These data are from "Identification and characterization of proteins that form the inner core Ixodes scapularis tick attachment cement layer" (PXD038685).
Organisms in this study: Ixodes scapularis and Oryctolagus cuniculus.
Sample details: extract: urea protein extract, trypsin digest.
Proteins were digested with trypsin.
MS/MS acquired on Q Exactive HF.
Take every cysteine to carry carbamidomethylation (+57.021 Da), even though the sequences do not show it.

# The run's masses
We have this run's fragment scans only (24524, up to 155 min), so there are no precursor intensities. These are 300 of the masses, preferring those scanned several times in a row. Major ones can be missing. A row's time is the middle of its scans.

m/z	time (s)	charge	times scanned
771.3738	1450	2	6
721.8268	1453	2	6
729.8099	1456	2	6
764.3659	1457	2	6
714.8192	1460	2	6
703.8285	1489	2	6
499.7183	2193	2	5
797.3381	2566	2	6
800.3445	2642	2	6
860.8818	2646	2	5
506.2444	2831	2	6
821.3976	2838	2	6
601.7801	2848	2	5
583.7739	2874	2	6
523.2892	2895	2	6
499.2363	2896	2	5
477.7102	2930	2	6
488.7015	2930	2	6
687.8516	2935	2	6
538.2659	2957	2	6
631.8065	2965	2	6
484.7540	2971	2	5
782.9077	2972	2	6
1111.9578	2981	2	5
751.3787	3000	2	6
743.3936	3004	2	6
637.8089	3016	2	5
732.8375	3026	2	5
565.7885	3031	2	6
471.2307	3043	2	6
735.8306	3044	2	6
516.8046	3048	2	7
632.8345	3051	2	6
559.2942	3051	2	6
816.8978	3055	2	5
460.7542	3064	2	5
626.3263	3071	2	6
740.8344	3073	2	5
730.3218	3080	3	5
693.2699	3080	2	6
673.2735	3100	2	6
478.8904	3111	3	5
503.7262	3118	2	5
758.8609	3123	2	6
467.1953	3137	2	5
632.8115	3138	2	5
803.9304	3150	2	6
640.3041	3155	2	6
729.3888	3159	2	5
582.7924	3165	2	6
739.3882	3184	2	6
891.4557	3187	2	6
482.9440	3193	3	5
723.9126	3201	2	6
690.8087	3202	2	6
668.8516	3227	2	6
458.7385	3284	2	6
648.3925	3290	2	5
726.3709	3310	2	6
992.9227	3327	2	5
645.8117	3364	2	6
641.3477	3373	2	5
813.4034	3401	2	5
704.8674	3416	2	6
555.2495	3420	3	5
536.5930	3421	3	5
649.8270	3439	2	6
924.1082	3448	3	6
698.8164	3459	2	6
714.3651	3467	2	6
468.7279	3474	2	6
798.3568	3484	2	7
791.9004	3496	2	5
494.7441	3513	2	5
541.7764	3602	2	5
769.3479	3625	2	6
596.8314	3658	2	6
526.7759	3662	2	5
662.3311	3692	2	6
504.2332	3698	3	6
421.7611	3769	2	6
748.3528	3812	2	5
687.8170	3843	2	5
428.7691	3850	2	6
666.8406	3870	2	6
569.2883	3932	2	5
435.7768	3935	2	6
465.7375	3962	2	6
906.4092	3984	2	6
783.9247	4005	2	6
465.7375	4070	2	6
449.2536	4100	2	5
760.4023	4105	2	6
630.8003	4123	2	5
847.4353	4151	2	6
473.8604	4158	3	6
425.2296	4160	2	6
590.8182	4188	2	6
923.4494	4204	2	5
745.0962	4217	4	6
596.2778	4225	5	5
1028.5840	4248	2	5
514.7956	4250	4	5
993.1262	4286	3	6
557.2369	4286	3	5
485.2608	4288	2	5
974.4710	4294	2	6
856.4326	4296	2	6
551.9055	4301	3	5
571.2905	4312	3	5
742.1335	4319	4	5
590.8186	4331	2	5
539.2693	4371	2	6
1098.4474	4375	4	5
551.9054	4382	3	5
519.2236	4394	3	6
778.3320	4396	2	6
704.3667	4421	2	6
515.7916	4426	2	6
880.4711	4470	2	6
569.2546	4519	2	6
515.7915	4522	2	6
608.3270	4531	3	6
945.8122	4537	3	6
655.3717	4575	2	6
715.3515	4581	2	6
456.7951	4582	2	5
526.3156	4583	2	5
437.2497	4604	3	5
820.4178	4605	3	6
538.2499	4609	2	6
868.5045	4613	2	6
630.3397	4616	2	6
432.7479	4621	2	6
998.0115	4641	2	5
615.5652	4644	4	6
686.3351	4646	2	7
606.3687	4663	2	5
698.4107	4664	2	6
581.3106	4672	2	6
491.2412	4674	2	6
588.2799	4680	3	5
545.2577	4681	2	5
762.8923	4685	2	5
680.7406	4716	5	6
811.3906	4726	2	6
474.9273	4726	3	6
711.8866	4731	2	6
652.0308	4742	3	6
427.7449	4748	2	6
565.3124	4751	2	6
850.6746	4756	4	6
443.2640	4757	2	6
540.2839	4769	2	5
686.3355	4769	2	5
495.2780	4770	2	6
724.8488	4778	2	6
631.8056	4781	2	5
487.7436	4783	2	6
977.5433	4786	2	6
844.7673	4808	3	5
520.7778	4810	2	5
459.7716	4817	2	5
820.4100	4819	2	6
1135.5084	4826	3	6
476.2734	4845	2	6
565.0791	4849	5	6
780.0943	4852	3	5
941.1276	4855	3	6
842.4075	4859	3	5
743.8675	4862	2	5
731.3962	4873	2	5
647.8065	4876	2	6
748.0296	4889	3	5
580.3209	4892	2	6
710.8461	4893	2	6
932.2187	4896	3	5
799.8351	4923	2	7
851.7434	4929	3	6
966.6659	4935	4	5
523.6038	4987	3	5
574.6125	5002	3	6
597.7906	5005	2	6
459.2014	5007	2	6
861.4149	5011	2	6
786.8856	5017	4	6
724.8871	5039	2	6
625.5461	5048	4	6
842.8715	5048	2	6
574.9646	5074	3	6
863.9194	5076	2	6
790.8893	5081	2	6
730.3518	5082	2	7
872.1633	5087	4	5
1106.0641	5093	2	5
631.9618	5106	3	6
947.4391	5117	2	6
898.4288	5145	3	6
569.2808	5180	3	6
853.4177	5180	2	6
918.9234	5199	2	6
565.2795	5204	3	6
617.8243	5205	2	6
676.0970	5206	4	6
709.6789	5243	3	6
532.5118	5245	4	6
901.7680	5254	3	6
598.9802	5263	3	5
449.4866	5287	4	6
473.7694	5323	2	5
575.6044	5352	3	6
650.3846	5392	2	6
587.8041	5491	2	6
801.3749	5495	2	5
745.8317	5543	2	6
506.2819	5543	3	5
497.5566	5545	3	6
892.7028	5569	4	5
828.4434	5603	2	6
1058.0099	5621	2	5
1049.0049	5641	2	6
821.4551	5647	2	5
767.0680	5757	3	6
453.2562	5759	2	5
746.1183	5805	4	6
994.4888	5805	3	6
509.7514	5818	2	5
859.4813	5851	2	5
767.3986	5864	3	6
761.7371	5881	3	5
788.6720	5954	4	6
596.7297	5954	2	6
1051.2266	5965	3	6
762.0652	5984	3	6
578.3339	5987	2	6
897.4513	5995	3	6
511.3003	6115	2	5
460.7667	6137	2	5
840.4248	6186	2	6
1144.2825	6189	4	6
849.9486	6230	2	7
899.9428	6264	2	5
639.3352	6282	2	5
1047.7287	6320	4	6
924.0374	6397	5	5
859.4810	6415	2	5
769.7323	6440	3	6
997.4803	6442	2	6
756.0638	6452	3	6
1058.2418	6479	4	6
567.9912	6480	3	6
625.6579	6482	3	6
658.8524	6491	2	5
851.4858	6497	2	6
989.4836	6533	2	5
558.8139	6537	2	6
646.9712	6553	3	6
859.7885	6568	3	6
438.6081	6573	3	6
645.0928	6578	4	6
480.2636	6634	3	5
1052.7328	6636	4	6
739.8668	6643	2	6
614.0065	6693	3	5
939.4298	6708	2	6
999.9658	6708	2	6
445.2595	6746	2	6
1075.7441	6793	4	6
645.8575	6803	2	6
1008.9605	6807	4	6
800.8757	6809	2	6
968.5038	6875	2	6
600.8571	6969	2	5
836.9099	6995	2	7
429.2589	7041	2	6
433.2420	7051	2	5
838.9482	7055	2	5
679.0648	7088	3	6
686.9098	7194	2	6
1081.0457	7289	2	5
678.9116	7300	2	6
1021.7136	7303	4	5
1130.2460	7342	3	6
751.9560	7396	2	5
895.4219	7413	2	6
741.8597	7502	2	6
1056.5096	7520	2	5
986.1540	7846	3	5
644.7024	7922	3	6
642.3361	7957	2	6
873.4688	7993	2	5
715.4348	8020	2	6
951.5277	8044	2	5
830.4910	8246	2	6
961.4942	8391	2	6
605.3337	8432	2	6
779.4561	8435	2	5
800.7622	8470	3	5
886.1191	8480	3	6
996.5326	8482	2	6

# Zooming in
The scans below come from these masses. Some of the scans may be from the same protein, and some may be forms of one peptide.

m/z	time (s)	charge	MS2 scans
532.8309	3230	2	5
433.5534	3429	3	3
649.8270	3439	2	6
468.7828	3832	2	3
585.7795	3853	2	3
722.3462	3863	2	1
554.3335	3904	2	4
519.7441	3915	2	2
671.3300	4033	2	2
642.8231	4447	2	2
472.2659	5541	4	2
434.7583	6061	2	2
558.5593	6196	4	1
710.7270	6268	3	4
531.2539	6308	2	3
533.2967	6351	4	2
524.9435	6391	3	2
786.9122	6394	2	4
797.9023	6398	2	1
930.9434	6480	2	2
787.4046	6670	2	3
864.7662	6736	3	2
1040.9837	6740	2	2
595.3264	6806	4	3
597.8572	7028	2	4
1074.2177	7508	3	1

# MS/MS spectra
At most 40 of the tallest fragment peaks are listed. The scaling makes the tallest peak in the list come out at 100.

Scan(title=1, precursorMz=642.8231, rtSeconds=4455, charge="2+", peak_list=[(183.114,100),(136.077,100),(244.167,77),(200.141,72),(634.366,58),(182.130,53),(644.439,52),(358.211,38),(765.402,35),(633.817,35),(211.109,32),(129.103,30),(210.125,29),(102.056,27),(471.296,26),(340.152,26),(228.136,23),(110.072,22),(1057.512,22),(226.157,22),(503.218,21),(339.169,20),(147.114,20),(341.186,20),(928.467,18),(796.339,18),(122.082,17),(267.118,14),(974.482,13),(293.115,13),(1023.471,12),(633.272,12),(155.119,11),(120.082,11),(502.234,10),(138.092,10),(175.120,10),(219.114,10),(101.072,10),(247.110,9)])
Candidate: QVEYMYINPK - 99%
Assignments: 136.08 imm Y | 244.17 y2 | 200.14 a2 | 634.37 y5 | 358.21 y3 | 765.40 y6 | 633.82 parent-H2O++ | 211.11 b2-NH3 | 129.10 y1-H2O | 210.13 b2-H2O | 102.06 imm E | 471.30 y4 | 340.15 b3-NH3 | 228.14 b2 | 1057.51 y8 | 226.16 y2-H2O | 503.22 b4-NH3 | 339.17 b3-H2O | 147.11 y1 | 341.19 y3-NH3 | 928.47 y7 | 796.34 b6-H2O | 293.12 internal-EY | 1023.47 b8-H2O | 633.27 b5-H2O | 502.23 b4-H2O | 101.07 a1

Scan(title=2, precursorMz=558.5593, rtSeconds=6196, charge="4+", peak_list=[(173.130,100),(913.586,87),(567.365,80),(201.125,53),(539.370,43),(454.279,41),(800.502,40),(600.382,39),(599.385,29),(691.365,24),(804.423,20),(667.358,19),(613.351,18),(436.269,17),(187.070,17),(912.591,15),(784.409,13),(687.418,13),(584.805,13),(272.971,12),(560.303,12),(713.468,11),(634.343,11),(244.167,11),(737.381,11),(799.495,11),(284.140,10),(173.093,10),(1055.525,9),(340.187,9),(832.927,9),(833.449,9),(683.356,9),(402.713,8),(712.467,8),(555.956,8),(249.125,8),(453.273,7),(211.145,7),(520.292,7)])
Candidate: RPLSLPWNVLNHHFRPFT - 99%
Assignments: 567.37 b5 | 539.37 a5 | 454.28 b4 | 691.37 y11++ | 804.42 y6 | 667.36 y5 | 436.27 b4-H2O | 784.41 y12++ | 584.81 y9++ | 634.34 y10++ | 1055.53 y8 | 832.93 y13++ | 402.71 y6++ | 249.13 y2-H2O | 520.29 y4

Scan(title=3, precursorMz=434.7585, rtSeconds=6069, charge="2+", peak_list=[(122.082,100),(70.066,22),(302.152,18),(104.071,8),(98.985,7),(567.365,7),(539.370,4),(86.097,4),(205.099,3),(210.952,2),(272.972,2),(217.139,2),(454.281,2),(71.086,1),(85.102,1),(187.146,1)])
Candidate: RPLSLPW - 95%
Assignments: 70.07 imm P | 302.15 y2 | 567.37 b5 | 539.37 a5 | 86.10 imm L/I | 205.10 y1 | 454.28 b4

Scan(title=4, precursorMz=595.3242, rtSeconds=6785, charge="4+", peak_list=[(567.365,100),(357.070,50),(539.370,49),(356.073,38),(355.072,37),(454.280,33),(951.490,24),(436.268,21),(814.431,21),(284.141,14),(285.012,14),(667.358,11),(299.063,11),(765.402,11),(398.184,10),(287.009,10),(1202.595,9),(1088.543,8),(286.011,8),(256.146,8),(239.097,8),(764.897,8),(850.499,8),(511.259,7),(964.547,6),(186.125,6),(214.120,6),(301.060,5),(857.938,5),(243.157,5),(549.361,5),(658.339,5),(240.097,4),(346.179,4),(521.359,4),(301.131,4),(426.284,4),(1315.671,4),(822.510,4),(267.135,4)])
Relative to scan 2, this peptide measures about 147.06 Da heavier. Recurring here: scan 2's b4 and b5. Shifted by that mass, divided by the ion's charge: scan 2's y4 to 667.36 (y5 here), y5 to 814.43 (y6 here), y6 to 951.49 (y7 here), y8 to 1202.60 (y9 here), y9++ to 658.34 (y10++ here).
Candidate: RPLSLPWNVLNHHFRPFTF - 99%
Assignments: 567.37 b5 | 539.37 a5 | 454.28 b4 | 951.49 y7 | 436.27 b4-H2O | 814.43 y6 | 284.14 internal-PW | 667.36 y5 | 765.40 y12++ isotope | 398.18 internal-PWN | 1202.60 y9 | 1088.54 y8 | 256.15 internal-PW-CO | 764.90 y12++ | 850.50 b7 | 511.26 y4 | 964.55 b8 | 186.13 internal-NV-CO | 214.12 internal-NV | 857.94 y13++ | 658.34 y10++ | 346.18 internal-PFT | 301.13 internal-WN | 426.28 a4 | 1315.67 y10 | 267.14 y2

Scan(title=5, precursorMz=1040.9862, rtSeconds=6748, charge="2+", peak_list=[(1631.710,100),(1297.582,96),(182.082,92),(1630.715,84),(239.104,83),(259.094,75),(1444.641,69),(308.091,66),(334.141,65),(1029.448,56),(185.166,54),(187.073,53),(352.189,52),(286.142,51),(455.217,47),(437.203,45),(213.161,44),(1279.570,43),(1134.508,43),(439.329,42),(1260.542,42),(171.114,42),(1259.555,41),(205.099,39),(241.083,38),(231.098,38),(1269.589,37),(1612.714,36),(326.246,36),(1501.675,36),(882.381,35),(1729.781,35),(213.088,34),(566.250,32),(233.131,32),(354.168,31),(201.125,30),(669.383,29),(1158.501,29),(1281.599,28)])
Candidate: EELTEFDRNYFGEVLGY - 99%
Assignments: 1631.71 b13 isotope | 1297.58 b10 | 182.08 y1 | 1630.72 b13 | 239.10 y2 | 259.09 b2 | 1444.64 b11 | 334.14 internal-FGE | 185.17 internal-VL-CO | 187.07 internal-GE | 352.19 y3 | 286.14 internal-GEV | 455.22 b4-H2O | 213.16 internal-VL | 1279.57 b10-H2O | 1134.51 b9 | 171.11 internal-LG | 205.10 internal-FG | 241.08 b2-H2O | 231.10 a2 | 1269.59 a10 | 1612.71 b13-H2O | 1501.68 b12 | 1729.78 b14 | 354.17 b3-H2O

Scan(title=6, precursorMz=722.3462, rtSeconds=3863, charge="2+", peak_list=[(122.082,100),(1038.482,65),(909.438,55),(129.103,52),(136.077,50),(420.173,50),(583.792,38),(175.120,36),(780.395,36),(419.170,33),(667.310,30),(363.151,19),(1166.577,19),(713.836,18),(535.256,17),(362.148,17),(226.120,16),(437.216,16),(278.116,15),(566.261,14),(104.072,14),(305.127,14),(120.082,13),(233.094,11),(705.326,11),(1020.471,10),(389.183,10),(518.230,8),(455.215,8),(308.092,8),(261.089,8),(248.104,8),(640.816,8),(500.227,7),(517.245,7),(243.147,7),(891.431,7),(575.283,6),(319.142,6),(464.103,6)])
Candidate: YNKEELTEFDR - 99%
Assignments: 1038.48 y8 | 909.44 y7 | 136.08 imm Y | 583.79 y9++ | 175.12 y1 | 780.40 y6 | 667.31 y5 | 1166.58 y9 | 713.84 parent-NH3++ | 535.26 b4 | 437.22 y3 | 278.12 b2 | 566.26 y4 | 120.08 imm F | 1020.47 y8-H2O | 389.18 b3-NH3 | 518.23 b4-NH3 | 261.09 b2-NH3 | 640.82 y10++ | 517.25 b4-H2O | 243.15 internal-NK | 891.43 y7-H2O | 575.28 y9-NH3++

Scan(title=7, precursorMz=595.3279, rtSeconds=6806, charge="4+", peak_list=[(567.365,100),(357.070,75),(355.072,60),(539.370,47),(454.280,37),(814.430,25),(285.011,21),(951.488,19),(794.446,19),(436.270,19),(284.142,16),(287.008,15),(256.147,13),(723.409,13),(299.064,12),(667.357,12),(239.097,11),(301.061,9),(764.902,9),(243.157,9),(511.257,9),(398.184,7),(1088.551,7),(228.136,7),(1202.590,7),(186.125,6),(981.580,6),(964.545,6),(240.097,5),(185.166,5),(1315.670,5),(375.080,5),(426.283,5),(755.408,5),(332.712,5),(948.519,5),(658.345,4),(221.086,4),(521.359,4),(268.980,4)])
Same precursor as scan 4 and at about the same time. Shared peaks include that scan's y5, y6, y7, y8, y9, y10, y10++ and y12++.
Candidate: RPLSLPWNVLNHHFRPFTF - 99%
Assignments: 567.37 b5 | 539.37 a5 | 454.28 b4 | 814.43 y6 | 951.49 y7 | 436.27 b4-H2O | 284.14 internal-PW | 256.15 internal-PW-CO | 667.36 y5 | 764.90 y12++ | 511.26 y4 | 398.18 internal-PWN | 1088.55 y8 | 228.14 internal-LN | 1202.59 y9 | 964.55 b8 | 1315.67 y10 | 426.28 a4 | 332.71 b6++ | 658.35 y10++

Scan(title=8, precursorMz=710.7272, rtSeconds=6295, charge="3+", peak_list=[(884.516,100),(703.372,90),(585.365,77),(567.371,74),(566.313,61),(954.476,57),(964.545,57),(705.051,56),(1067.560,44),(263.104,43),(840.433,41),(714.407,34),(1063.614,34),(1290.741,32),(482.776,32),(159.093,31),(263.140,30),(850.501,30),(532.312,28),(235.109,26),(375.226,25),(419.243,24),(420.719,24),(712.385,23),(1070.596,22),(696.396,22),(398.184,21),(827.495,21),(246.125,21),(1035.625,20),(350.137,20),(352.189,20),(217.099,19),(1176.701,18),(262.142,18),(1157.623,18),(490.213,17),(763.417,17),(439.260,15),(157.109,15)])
Against scan 2, this peptide measures about 101.05 Da lighter. Recurring here: that scan's b5. Shifted by that mass, divided by the ion's charge: scan 2's y4 to 419.24 (y3 here), y5 to 566.31 (y4 here), y6 to 703.37 (y5 here), y6++ to 352.19 (y5++ here), y8 to 954.48 (y7 here).
Candidate: RPLSLPWNVLNHHFRPF - 99%
Assignments: 703.37 y5 | 567.37 b5 | 566.31 y4 | 954.48 y7 | 964.55 b8 | 705.05 parent-NH3+++ | 1067.56 y8 | 840.43 y6 | 714.41 b12++ | 1063.61 b9 | 1290.74 b11 | 482.78 b8++ | 159.09 imm W | 263.14 y2 | 850.50 b7 | 532.31 b9++ | 419.24 y3 | 420.72 y6++ | 398.18 internal-PWN | 352.19 y5++ | 1176.70 b10

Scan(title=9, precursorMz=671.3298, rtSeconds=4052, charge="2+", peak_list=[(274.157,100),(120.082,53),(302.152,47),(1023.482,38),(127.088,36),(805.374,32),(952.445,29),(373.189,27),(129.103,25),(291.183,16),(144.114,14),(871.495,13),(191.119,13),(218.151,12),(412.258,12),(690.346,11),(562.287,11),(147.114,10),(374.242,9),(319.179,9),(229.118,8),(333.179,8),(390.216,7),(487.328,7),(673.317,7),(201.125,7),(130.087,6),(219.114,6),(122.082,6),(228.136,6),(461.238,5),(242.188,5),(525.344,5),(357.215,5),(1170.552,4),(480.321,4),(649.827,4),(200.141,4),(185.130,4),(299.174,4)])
Candidate: K(carb)FAFDQTQDAK - 85%
Assignments: 120.08 imm F | 302.15 b2-NH3 | 1023.48 y9 | 805.37 y7 | 952.45 y8 | 373.19 b3-NH3 | 129.10 y1-H2O | 291.18 a2 | 144.11 a1 | 191.12 internal-FA-CO | 218.15 y2 | 690.35 y6 | 562.29 y5 | 147.11 y1 | 319.18 b2 | 333.18 y3 | 390.22 b3 | 673.32 y6-NH3 | 201.13 y2-NH3 | 130.09 y1-NH3 | 219.11 internal-FA | 461.24 y4 | 1170.55 y10 | 200.14 y2-H2O

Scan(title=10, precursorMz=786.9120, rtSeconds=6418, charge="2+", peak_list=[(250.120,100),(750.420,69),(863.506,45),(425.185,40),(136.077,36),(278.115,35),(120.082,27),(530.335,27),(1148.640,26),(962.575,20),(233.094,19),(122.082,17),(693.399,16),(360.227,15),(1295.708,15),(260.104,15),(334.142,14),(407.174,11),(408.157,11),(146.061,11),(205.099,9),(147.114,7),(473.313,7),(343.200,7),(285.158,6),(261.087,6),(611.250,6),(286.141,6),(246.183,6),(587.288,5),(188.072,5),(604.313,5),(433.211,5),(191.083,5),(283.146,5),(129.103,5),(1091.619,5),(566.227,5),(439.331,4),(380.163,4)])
Candidate: NYFGEVLGYGLNVK - 99%
Assignments: 250.12 a2 | 750.42 y7 | 863.51 y8 | 425.19 b3 | 136.08 imm Y | 278.12 b2 | 120.08 imm F | 530.34 y5 | 1148.64 y11 | 962.58 y9 | 693.40 y6 | 360.23 y3 | 1295.71 y12 | 260.10 b2-H2O | 334.14 internal-FGE | 407.17 b3-H2O | 408.16 b3-NH3 | 205.10 internal-FG | 147.11 y1 | 473.31 y4 | 343.20 y3-NH3 | 285.16 internal-GLN | 261.09 b2-NH3 | 611.25 b5 | 286.14 internal-GEV | 246.18 y2 | 433.21 internal-FGEV | 129.10 y1-H2O | 1091.62 y10

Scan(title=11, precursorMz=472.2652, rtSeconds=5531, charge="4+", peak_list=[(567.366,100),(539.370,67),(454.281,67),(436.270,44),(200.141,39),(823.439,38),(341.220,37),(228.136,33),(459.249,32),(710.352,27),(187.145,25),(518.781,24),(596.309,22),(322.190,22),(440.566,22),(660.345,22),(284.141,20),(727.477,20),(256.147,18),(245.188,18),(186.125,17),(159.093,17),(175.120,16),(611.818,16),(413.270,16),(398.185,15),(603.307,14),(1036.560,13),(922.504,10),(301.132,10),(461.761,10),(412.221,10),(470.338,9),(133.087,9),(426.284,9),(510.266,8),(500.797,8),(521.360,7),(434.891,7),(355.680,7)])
Compared with scan 8, the neutral mass is about 244.13 Da lighter. The peaks in common include that scan's b5. Shifted by that mass: that scan's y3 to 175.12 (y1 here), y4 to 322.19 (y2 here), y5 to 459.25 (y3 here), y6 to 596.31 (y4 here), y7 to 710.35 (y5 here).
Candidate: RPLSLPWNVLNHHFR - 99%
Assignments: 567.37 b5 | 539.37 a5 | 454.28 b4 | 436.27 b4-H2O | 200.14 internal-LN-CO | 823.44 y6 | 228.14 internal-LN | 459.25 y3 | 710.35 y5 | 518.78 y8++ | 596.31 y4 | 322.19 y2 | 440.57 y10+++ | 660.35 y10++ | 284.14 internal-PW | 256.15 internal-PW-CO | 159.09 imm W | 175.12 y1 | 611.82 y9++ | 398.19 internal-PWN | 603.31 y9-NH3++ | 1036.56 y8 | 922.50 y7 | 301.13 internal-WN | 461.76 y7++ | 412.22 y6++ | 426.28 a4 | 510.27 y8-NH3++ | 355.68 y5++

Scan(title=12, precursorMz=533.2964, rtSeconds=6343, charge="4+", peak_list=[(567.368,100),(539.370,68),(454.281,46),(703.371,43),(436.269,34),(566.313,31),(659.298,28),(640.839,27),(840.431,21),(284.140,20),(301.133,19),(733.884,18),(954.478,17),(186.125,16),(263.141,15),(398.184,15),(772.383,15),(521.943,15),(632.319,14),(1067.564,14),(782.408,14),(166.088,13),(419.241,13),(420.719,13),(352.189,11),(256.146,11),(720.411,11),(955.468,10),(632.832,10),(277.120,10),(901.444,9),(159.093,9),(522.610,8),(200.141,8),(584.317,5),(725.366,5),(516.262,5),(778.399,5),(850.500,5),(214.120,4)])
Same neutral mass as scan 8, in a different charge state. Shared peaks include that scan's y3, y4, y5, y5++, y6, y6++, y7 and y8.
Candidate: RPLSLPWNVLNHHFRPF - 99%
Assignments: 567.37 b5 | 539.37 a5 | 454.28 b4 | 703.37 y5 | 436.27 b4-H2O | 566.31 y4 | 640.84 y10++ | 840.43 y6 | 284.14 internal-PW | 301.13 internal-WN | 733.88 y11++ | 954.48 y7 | 186.13 internal-NV-CO | 263.14 y2 | 398.18 internal-PWN | 521.94 y12+++ | 632.32 y10-NH3++ | 1067.56 y8 | 782.41 y12++ | 166.09 y1 | 419.24 y3 | 420.72 y6++ | 352.19 y5++ | 256.15 internal-PW-CO | 159.09 imm W | 725.37 y11-NH3++ | 850.50 b7 | 214.12 internal-NV

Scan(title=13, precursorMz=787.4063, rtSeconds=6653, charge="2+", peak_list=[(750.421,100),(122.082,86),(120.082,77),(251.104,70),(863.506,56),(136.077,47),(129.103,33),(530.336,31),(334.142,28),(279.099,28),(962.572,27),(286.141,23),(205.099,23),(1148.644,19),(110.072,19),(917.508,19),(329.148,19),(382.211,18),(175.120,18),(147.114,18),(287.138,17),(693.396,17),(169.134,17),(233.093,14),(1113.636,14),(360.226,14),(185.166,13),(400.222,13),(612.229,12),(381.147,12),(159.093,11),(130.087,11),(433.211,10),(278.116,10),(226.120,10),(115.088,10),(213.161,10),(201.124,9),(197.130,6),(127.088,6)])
Compared with scan 10, the neutral mass is about 0.99 Da heavier. The peaks in common include that scan's y1, y3, y5, y6, y7, y8, y9 and y11. Moved by the same mass: that scan's b2 to 279.10, b5 to 612.23.
Candidate: N(deam)YFGEVLGYGLNVK - 98%
Assignments: 750.42 y7 | 120.08 imm F | 251.10 a2 | 863.51 y8 | 136.08 imm Y | 129.10 y1-H2O | 530.34 y5 | 334.14 internal-FGE | 279.10 b2 | 962.57 y9 | 286.14 internal-GEV | 205.10 internal-FG | 1148.64 y11 | 147.11 y1 | 693.40 y6 | 360.23 y3 | 185.17 internal-VL-CO | 612.23 b5 | 130.09 y1-NH3 | 433.21 internal-FGEV | 278.12 internal-GYG | 213.16 internal-VL

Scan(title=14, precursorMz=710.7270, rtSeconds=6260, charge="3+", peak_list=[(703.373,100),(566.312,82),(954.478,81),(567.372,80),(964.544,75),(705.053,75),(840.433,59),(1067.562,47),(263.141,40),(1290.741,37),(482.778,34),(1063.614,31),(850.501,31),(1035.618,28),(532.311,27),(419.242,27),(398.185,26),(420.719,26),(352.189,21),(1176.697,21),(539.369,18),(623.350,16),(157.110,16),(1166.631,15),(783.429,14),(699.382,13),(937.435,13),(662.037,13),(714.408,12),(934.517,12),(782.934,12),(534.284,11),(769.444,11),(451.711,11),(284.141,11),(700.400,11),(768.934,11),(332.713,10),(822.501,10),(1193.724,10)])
The same precursor as scan 8. Shared peaks include scan 8's y3, y4, y5, y5++, y6, y6++, y7 and y8.
Candidate: RPLSLPWNVLNHHFRPF - 99%
Assignments: 703.37 y5 | 566.31 y4 | 954.48 y7 | 964.54 b8 | 705.05 parent-NH3+++ | 840.43 y6 | 1067.56 y8 | 263.14 y2 | 1290.74 b11 | 482.78 b8++ | 1063.61 b9 | 850.50 b7 | 1035.62 a9 | 532.31 b9++ | 419.24 y3 | 398.19 internal-PWN | 420.72 y6++ | 352.19 y5++ | 1176.70 b10 | 1166.63 y9 | 714.41 b12++ | 934.52 b15++ | 782.93 b13++ | 534.28 y8++ | 284.14 internal-PW | 332.71 b6++ | 822.50 a7

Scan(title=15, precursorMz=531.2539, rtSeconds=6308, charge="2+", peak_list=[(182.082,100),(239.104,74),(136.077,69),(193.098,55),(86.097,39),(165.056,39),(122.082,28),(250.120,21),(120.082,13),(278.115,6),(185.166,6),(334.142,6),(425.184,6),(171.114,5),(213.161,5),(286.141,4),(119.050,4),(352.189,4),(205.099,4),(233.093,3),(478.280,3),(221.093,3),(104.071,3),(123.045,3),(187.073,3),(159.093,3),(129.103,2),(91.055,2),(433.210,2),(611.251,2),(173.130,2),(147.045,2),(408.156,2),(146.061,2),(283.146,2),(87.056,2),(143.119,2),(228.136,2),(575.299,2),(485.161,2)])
Relative to scan 10, this peptide measures about 511.32 Da lighter. Recurring here: that scan's b2, b3 and b5. Moved by the same mass: scan 10's y6 to 182.08 (y1 here), y7 to 239.10 (y2 here), y8 to 352.19 (y3 here).
Candidate: NYFGEVLGY - 99%
Assignments: 182.08 y1 | 239.10 y2 | 136.08 imm Y | 86.10 imm L/I | 250.12 a2 | 120.08 imm F | 278.12 b2 | 185.17 internal-VL-CO | 334.14 internal-FGE | 425.18 b3 | 171.11 internal-LG | 213.16 internal-VL | 286.14 internal-GEV | 352.19 y3 | 205.10 internal-FG | 221.09 y2-H2O | 187.07 internal-GE | 433.21 internal-FGEV | 611.25 b5 | 408.16 b3-NH3 | 87.06 a1 | 143.12 internal-LG-CO

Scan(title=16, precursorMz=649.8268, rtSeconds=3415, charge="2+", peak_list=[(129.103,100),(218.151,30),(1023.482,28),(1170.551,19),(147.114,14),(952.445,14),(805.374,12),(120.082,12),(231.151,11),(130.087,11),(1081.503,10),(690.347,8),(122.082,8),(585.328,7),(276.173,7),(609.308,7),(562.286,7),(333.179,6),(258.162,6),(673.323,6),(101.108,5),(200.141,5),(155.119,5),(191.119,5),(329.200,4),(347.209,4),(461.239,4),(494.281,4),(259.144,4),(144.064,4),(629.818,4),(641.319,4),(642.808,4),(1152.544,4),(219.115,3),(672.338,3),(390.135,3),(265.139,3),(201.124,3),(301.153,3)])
Against scan 9, this peptide measures about 43.01 Da lighter. Shared peaks include that scan's y3, y4, y5, y6, y7, y8, y9 and y10. Shifted by that mass: scan 9's b2 to 276.17, b3 to 347.21.
Candidate: KFAFDQTQDAK - 99%
Assignments: 129.10 y1-H2O | 218.15 y2 | 1023.48 y9 | 1170.55 y10 | 147.11 y1 | 952.45 y8 | 805.37 y7 | 120.08 imm F | 130.09 y1-NH3 | 1081.50 b9 | 690.35 y6 | 276.17 b2 | 609.31 b5 | 562.29 y5 | 333.18 y3 | 258.16 b2-H2O | 673.32 y6-NH3 | 101.11 a1 | 200.14 y2-H2O | 191.12 internal-FA-CO | 329.20 b3-H2O | 347.21 b3 | 461.24 y4 | 494.28 b4 | 259.14 b2-NH3 | 641.32 parent-NH3++ | 1152.54 b10 | 219.12 internal-FA | 672.34 y6-H2O | 201.12 y2-NH3

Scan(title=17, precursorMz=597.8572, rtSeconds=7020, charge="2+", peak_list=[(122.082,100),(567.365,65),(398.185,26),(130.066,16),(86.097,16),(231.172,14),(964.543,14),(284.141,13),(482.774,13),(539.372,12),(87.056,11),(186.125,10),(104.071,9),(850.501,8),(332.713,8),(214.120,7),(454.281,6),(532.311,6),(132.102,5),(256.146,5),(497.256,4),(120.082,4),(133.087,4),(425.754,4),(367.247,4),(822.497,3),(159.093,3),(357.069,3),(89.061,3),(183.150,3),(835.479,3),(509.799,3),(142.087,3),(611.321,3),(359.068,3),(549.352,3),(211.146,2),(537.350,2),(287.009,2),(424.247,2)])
Relative to scan 11, the neutral mass is about 691.33 Da lighter. Recurring here: scan 11's b4 and b5. Shifted by that mass: that scan's y6 to 132.10 (y1 here), y7 to 231.17 (y2 here).
Candidate: RPLSLPWNVL - 99%
Assignments: 567.37 b5 | 398.19 internal-PWN | 86.10 imm L/I | 231.17 y2 | 964.54 b8 | 482.77 b8++ | 539.37 a5 | 87.06 imm N | 850.50 b7 | 332.71 b6++ | 454.28 b4 | 532.31 b9++ | 132.10 y1 | 497.26 internal-PWNV | 425.75 b7++ | 367.25 b3 | 159.09 imm W | 611.32 y5-NH3 | 549.35 b5-H2O

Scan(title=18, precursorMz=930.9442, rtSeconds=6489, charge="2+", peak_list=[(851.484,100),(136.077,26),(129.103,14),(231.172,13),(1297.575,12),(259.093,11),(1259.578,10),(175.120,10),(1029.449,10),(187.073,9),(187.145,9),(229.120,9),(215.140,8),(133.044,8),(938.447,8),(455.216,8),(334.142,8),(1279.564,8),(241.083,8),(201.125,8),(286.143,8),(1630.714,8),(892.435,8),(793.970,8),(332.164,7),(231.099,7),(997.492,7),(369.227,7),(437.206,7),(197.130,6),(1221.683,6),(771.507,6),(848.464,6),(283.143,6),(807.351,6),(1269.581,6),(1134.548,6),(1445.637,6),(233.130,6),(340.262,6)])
Compared with scan 5, the neutral mass is about 220.08 Da lighter. Recurring here: that scan's b2, b10 and b13.
Candidate: EELTEFDRNYFGEVL - 85%
Assignments: 136.08 imm Y | 231.17 y2 | 1297.58 b10 | 259.09 b2 | 455.22 b4-H2O | 334.14 internal-FGE | 1279.56 b10-H2O | 241.08 b2-H2O | 286.14 internal-GEV | 1630.71 b13 | 231.10 a2 | 807.35 b13-NH3++ | 1269.58 a10

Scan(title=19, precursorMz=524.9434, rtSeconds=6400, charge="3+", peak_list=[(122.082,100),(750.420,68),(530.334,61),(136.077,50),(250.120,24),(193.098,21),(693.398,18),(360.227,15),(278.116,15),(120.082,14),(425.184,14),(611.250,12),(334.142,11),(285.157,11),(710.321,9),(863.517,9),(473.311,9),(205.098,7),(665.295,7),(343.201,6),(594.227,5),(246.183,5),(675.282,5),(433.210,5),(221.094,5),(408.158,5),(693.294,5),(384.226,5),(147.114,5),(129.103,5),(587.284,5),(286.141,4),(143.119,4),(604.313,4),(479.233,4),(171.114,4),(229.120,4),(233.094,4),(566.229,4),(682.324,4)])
Same neutral mass as scan 10, at another charge and at about the same time. Recurring here: that scan's b5, y1, y2, y3, y4, y5, y6 and y7.
Candidate: NYFGEVLGYGLNVK - 99%
Assignments: 750.42 y7 | 530.33 y5 | 136.08 imm Y | 250.12 a2 | 193.10 internal-GY-CO | 693.40 y6 | 360.23 y3 | 278.12 b2 | 120.08 imm F | 425.18 b3 | 611.25 b5 | 334.14 internal-FGE | 285.16 internal-GLN | 710.32 b6 | 473.31 y4 | 205.10 internal-FG | 343.20 y3-NH3 | 594.23 b5-NH3 | 246.18 y2 | 433.21 internal-FGEV | 221.09 internal-GY | 408.16 b3-NH3 | 693.29 b6-NH3 | 384.23 internal-GLNV | 147.11 y1 | 129.10 y1-H2O | 286.14 internal-GEV | 143.12 internal-LG-CO | 171.11 internal-LG | 229.12 internal-EV | 682.32 a6

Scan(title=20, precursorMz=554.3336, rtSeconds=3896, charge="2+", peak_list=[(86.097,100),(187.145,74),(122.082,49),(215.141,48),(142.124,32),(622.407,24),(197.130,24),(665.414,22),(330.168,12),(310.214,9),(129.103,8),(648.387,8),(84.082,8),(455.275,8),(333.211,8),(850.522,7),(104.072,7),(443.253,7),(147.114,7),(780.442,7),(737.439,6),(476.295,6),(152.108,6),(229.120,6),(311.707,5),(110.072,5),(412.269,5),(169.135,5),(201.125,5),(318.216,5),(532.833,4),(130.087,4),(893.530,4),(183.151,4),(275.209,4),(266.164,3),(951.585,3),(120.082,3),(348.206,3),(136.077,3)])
Candidate: ITLDPIHK(carb)K - 85%
Assignments: 86.10 imm L/I | 187.15 a2 | 215.14 b2 | 197.13 b2-H2O | 665.41 y5 | 330.17 internal-TLD | 310.21 b3-H2O | 129.10 y1-H2O | 648.39 y5-NH3 | 84.08 imm K-NH3 | 455.28 y3 | 333.21 y5++ | 443.25 b4 | 147.11 y1 | 780.44 y6 | 229.12 internal-LD | 110.07 imm H | 201.13 internal-LD-CO | 318.22 y2 | 130.09 y1-NH3 | 893.53 y7 | 348.21 internal-PIH

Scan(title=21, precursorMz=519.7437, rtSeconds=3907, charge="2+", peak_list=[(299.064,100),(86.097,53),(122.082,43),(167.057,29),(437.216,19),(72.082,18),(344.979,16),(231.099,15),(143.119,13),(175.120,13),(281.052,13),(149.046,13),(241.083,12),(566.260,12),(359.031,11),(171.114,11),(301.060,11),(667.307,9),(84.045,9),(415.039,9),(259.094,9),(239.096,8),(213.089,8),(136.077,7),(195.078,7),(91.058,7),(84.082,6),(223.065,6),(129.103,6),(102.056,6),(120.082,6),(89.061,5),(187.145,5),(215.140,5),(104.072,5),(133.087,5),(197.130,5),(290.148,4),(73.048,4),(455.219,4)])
Against scan 6, this peptide measures about 405.20 Da lighter. Recurring here: that scan's y1, y3, y4 and y5.
Candidate: EELTEFDR - 99%
Assignments: 86.10 imm L/I | 437.22 y3 | 231.10 a2 | 175.12 y1 | 241.08 b2-H2O | 566.26 y4 | 667.31 y5 | 84.05 imm E-H2O | 259.09 b2 | 102.06 a1 | 120.08 imm F | 290.15 y2 | 455.22 y7++

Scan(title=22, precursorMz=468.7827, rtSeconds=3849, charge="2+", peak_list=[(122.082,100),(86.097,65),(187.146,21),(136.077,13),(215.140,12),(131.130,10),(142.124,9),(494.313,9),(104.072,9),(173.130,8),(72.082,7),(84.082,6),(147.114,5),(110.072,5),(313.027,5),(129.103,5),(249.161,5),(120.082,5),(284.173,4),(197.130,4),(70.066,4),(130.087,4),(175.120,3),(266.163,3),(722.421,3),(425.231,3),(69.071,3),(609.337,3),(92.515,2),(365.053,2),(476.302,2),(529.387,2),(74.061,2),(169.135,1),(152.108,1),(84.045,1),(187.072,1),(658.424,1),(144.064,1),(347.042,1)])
Relative to scan 20, the neutral mass is about 171.10 Da lighter. Recurring here: scan 20's b2 and y1. Moved by the same mass: scan 20's y3 to 284.17 (y2 here), y5 to 494.31 (y4 here), y6 to 609.34 (y5 here), y7 to 722.42 (y6 here).
Candidate: ITLDPIHK - 99%
Assignments: 86.10 imm L/I | 187.15 a2 | 215.14 b2 | 494.31 y4 | 84.08 imm K-NH3 | 147.11 y1 | 110.07 imm H | 129.10 y1-H2O | 284.17 y2 | 197.13 b2-H2O | 70.07 imm P | 130.09 y1-NH3 | 266.16 y2-H2O | 722.42 y6 | 609.34 y5 | 476.30 y4-H2O | 74.06 imm T

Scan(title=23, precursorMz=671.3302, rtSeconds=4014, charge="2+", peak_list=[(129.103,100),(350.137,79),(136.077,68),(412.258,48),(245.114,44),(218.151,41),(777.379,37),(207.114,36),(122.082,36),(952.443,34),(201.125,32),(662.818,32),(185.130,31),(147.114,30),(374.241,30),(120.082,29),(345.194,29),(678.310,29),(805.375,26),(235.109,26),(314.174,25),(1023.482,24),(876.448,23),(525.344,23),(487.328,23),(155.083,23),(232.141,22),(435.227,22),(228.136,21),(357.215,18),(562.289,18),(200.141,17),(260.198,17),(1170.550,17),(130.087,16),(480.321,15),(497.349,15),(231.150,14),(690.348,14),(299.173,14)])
The same precursor as scan 9. Shared peaks include that scan's y1, y2, y5, y6, y7, y8, y9 and y10.
Candidate: K(carb)FAFDQTQDAK - 50% or (carb)-KFAFDQTQDAK - 35%
Assignments for the first candidate: 129.10 y1-H2O | 218.15 y2 | 952.44 y8 | 201.13 y2-NH3 | 662.82 parent-NH3++ | 147.11 y1 | 120.08 imm F | 805.38 y7 | 1023.48 y9 | 562.29 y5 | 200.14 y2-H2O | 1170.55 y10 | 130.09 y1-NH3 | 690.35 y6

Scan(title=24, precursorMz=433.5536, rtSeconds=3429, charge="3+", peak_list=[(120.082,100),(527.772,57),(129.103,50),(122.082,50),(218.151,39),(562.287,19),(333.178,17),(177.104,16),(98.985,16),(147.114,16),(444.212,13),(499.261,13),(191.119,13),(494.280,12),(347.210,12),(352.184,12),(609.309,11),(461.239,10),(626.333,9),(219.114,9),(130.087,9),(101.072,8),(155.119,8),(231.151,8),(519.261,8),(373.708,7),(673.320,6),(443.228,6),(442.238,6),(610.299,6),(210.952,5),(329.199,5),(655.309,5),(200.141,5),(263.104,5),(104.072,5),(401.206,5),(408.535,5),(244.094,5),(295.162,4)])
Same neutral mass as scan 16, at another charge and at about the same time. Shared peaks include that scan's b3, b4, b5, y1, y2, y3, y4 and y5.
Candidate: KFAFDQTQDAK - 99%
Assignments: 120.08 imm F | 129.10 y1-H2O | 218.15 y2 | 562.29 y5 | 333.18 y3 | 147.11 y1 | 444.21 y4-NH3 | 191.12 internal-FA-CO | 494.28 b4 | 347.21 b3 | 609.31 b5 | 461.24 y4 | 219.11 internal-FA | 130.09 y1-NH3 | 101.07 imm Q | 673.32 y6-NH3 | 443.23 y4-H2O | 329.20 b3-H2O | 200.14 y2-H2O | 263.10 internal-FD | 244.09 internal-DQ

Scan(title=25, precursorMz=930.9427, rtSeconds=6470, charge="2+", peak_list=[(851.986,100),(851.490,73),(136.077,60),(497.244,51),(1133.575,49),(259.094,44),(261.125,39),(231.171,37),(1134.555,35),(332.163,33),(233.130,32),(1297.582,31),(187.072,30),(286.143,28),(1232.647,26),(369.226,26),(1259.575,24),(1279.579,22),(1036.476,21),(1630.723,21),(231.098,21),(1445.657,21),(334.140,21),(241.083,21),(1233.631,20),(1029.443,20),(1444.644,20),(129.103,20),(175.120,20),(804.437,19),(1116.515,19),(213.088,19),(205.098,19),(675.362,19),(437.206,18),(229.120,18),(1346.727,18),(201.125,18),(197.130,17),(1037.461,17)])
The same precursor as scan 18 and at about the same time. Recurring here: scan 18's b2, b10, b13 and y2.
Candidate: EELTEFDRNYFGEVL - 70%
Assignments: 136.08 imm Y | 259.09 b2 | 231.17 y2 | 1297.58 b10 | 286.14 internal-GEV | 1630.72 b13 | 231.10 a2 | 1445.66 b11 isotope | 334.14 internal-FGE | 241.08 b2-H2O | 1444.64 b11

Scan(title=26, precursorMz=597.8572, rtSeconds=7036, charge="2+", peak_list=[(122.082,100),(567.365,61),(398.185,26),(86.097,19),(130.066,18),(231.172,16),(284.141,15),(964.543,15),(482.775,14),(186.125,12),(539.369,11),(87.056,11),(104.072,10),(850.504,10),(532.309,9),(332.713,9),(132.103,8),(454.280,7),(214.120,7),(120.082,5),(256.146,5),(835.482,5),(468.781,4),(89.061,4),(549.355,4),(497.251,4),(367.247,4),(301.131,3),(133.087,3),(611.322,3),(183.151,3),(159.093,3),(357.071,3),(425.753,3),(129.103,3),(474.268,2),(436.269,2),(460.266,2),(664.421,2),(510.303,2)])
The same precursor as scan 17 and at about the same time. Shared peaks include that scan's b6++, b7, b7++, b8, b8++, b9++, y1 and y2.
Candidate: RPLSLPWNVL - 99%
Assignments: 567.37 b5 | 398.19 internal-PWN | 86.10 imm L/I | 231.17 y2 | 284.14 internal-PW | 964.54 b8 | 482.78 b8++ | 186.13 internal-NV-CO | 539.37 a5 | 87.06 imm N | 850.50 b7 | 532.31 b9++ | 332.71 b6++ | 132.10 y1 | 454.28 b4 | 214.12 internal-NV | 256.15 internal-PW-CO | 549.36 b5-H2O | 497.25 internal-PWNV | 367.25 b3 | 301.13 internal-WN | 611.32 y5-NH3 | 159.09 imm W | 425.75 b7++ | 436.27 b4-H2O | 664.42 b6

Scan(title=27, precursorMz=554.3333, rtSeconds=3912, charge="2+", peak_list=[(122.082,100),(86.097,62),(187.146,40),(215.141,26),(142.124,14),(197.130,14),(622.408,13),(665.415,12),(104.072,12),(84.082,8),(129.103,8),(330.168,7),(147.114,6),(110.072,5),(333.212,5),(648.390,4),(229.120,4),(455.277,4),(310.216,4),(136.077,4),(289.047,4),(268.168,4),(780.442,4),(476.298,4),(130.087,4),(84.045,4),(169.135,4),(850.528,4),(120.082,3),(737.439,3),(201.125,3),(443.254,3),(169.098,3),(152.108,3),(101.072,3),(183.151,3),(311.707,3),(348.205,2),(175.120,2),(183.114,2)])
The same precursor as scan 20 and at about the same time. Shared peaks include that scan's b2, b4, y1, y3, y5, y5++ and y6.
Candidate: ITLDPIHK(carb)K - 90%
Assignments: 86.10 imm L/I | 187.15 a2 | 215.14 b2 | 197.13 b2-H2O | 665.42 y5 | 84.08 imm K-NH3 | 129.10 y1-H2O | 330.17 internal-TLD | 147.11 y1 | 110.07 imm H | 333.21 y5++ | 648.39 y5-NH3 | 229.12 internal-LD | 455.28 y3 | 310.22 b3-H2O | 780.44 y6 | 130.09 y1-NH3 | 201.13 internal-LD-CO | 443.25 b4 | 348.21 internal-PIH

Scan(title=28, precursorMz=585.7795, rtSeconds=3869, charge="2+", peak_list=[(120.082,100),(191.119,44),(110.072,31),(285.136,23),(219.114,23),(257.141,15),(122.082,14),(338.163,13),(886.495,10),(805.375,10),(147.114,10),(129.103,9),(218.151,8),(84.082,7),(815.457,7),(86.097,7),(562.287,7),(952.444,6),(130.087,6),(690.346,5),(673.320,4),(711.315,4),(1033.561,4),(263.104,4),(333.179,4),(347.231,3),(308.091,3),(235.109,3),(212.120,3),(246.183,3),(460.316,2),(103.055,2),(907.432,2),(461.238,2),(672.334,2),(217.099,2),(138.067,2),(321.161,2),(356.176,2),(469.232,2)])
Against scan 24, the neutral mass is about 128.09 Da lighter. Recurring here: scan 24's y1, y2, y3, y4 and y5. Moved by the same mass: scan 24's b3 to 219.11 (b2 here).
Candidate: FAFDQTQDAK - 99%
Assignments: 120.08 imm F | 191.12 a2 | 219.11 b2 | 805.38 y7 | 147.11 y1 | 129.10 y1-H2O | 218.15 y2 | 84.08 imm K-NH3 | 562.29 y5 | 952.44 y8 | 130.09 y1-NH3 | 690.35 y6 | 673.32 y6-NH3 | 263.10 internal-FD | 333.18 y3 | 235.11 internal-FD-CO | 461.24 y4 | 672.33 y6-H2O
Probably mixed in: HFAPEEITVK, charge 2, m/z 585.82; its peaks: 246.18 y2 | 285.14 b2 | 347.23 y3 | 356.18 b3 | 460.32 y4 | 711.32 b6 | 815.46 y7 | 886.50 y8 | 1033.56 y9

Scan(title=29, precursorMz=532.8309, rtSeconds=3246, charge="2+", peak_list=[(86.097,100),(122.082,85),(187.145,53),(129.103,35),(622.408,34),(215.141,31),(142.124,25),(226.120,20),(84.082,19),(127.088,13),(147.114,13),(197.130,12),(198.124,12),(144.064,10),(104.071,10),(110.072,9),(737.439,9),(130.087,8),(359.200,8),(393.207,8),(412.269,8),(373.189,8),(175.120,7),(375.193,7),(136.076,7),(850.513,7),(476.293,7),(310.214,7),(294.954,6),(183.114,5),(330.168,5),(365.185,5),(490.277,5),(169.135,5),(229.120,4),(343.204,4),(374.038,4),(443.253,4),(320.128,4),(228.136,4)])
Compared with scan 27, this peptide measures about 43.00 Da lighter. Shared peaks include scan 27's b2, b4 and y1. Shifted by that mass: scan 27's y3 to 412.27, y5 to 622.41, y6 to 737.44.
Candidate: ITLDPIHKK - 99%
Assignments: 86.10 imm L/I | 187.15 a2 | 129.10 y1-H2O | 622.41 y5 | 215.14 b2 | 84.08 imm K-NH3 | 147.11 y1 | 197.13 b2-H2O | 110.07 imm H | 737.44 y6 | 130.09 y1-NH3 | 412.27 y3 | 850.51 y7 | 476.29 y8++ | 310.21 b3-H2O | 330.17 internal-TLD | 229.12 internal-LD | 443.25 b4

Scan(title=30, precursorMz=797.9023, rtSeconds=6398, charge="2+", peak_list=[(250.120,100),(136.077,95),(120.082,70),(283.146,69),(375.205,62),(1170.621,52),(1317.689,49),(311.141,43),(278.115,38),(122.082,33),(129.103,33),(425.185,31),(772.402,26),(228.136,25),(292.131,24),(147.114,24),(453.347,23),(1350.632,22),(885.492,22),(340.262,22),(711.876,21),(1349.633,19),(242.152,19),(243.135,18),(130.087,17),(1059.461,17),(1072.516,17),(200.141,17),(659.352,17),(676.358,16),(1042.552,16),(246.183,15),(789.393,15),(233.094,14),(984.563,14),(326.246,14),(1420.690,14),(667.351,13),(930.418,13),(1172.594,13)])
Candidate: no confident match

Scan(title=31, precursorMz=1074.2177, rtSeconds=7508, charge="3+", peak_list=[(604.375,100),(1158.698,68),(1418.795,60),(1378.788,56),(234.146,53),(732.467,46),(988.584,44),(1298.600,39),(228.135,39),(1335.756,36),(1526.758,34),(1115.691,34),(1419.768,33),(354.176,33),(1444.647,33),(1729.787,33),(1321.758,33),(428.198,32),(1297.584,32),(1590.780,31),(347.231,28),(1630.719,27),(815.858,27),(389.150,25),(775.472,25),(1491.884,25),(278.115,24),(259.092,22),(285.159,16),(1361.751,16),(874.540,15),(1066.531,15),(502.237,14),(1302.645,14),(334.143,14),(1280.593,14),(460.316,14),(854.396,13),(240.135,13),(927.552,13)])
Relative to scan 5, this peptide measures about 1139.67 Da heavier. Recurring here: that scan's b2, b10, b11, b13 and b14. Moved by the same mass: that scan's y1 to 1321.76 (y12 here), y2 to 1378.79 (y13 here).
Candidate: EELTEFDRNYFGEVLGYGLNVK(carb)GSLLSK - 90%
Assignments: 604.38 y6 | 1158.70 y11 | 1378.79 y13 | 234.15 y2 | 988.58 y9 | 228.14 internal-LN | 1444.65 b11 | 1729.79 b14 | 1321.76 y12 | 1297.58 b10 | 347.23 y3 | 1630.72 b13 | 815.86 b13++ | 775.47 y7 | 278.12 internal-NY | 259.09 b2 | 285.16 internal-GLN | 1361.75 y13-NH3 | 874.54 y8 | 334.14 internal-FGE | 460.32 y4

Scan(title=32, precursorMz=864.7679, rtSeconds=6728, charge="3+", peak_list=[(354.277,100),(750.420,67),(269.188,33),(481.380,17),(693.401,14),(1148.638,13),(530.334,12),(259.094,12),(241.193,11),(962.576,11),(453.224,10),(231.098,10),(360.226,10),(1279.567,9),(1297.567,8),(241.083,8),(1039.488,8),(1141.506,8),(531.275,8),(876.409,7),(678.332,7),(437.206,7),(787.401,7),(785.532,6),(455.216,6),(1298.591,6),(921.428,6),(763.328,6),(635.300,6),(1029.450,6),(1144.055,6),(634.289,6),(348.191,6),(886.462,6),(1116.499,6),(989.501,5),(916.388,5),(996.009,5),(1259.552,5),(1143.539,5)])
Against scan 5, the neutral mass is about 511.32 Da heavier. Shared peaks include that scan's b2 and b10. Shifted by that mass: scan 5's y1 to 693.40 (y6 here), y2 to 750.42 (y7 here).
Candidate: EELTEFDRNYFGEVLGYGLNVK - 90%
Assignments: 750.42 y7 | 693.40 y6 | 1148.64 y11 | 530.33 y5 | 259.09 b2 | 962.58 y9 | 231.10 a2 | 360.23 y3 | 1279.57 b10-H2O | 1297.57 b10 | 241.08 b2-H2O | 455.22 b4-H2O | 1116.50 b9-H2O | 996.01 y17++

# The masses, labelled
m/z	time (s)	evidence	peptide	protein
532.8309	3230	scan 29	ITLDPIHKK	Putative vitellogenin-2 (A0A4D5RG15)
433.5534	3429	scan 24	KFAFDQTQDAK	Putative vitellogenin-2 (A0A4D5RG15)
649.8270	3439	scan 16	KFAFDQTQDAK	Putative vitellogenin-2 (A0A4D5RG15)
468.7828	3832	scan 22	ITLDPIHK	Putative vitellogenin-2 (A0A4D5RG15)
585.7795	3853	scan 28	FAFDQTQDAK	Putative vitellogenin-2 (A0A4D5RG15)
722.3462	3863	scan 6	YNKEELTEFDR	Putative vitellogenin-2 (A0A4D5RG15)
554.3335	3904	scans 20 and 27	ITLDPIHK(carb)K	Putative vitellogenin-2 (A0A4D5RG15)
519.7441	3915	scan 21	EELTEFDR	Putative vitellogenin-2 (A0A4D5RG15)
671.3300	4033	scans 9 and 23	K(carb)FAFDQTQDAK	Putative vitellogenin-2 (A0A4D5RG15)
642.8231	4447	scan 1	QVEYMYINPK	Putative vitellogenin-2 (A0A4D5RG15)
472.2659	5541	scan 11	RPLSLPWNVLNHHFR	Putative vitellogenin-2 (A0A4D5RG15)
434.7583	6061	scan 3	RPLSLPW	Putative vitellogenin-2 (A0A4D5RG15)
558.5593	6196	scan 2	RPLSLPWNVLNHHFRPFT	Putative vitellogenin-2 (A0A4D5RG15)
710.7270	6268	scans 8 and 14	RPLSLPWNVLNHHFRPF	Putative vitellogenin-2 (A0A4D5RG15)
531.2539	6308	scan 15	NYFGEVLGY	Putative vitellogenin-2 (A0A4D5RG15)
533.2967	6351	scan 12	RPLSLPWNVLNHHFRPF	Putative vitellogenin-2 (A0A4D5RG15)
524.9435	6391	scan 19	NYFGEVLGYGLNVK	Putative vitellogenin-2 (A0A4D5RG15)
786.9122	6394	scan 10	NYFGEVLGYGLNVK	Putative vitellogenin-2 (A0A4D5RG15)
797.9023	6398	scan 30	no label	-
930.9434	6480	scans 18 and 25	EELTEFDRNYFGEVL	Putative vitellogenin-2 (A0A4D5RG15)
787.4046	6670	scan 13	N(deam)YFGEVLGYGLNVK	Putative vitellogenin-2 (A0A4D5RG15)
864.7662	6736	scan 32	EELTEFDRNYFGEVLGYGLNVK	Putative vitellogenin-2 (A0A4D5RG15)
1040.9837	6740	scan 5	EELTEFDRNYFGEVLGY	Putative vitellogenin-2 (A0A4D5RG15)
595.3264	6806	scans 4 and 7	RPLSLPWNVLNHHFRPFTF	Putative vitellogenin-2 (A0A4D5RG15)
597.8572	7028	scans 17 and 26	RPLSLPWNVL	Putative vitellogenin-2 (A0A4D5RG15)
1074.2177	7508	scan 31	EELTEFDRNYFGEVLGYGLNVK(carb)GSLLSK	Putative vitellogenin-2 (A0A4D5RG15)

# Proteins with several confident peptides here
- Scans 1, 2, 3, 4, 5, 6, 7, 8, 9, 10, 11, 12, 13, 14, 15, 16, 17, 18, 19, 20, 21, 22, 23, 24, 26, 27, 28, 29, 31 and 32: 19 peptides of Putative vitellogenin-2 (A0A4D5RG15). These scans cover residues 846-866, 914-922, 927-945 and 970-1000 of its 1537 residues. Scan 25 may belong here too.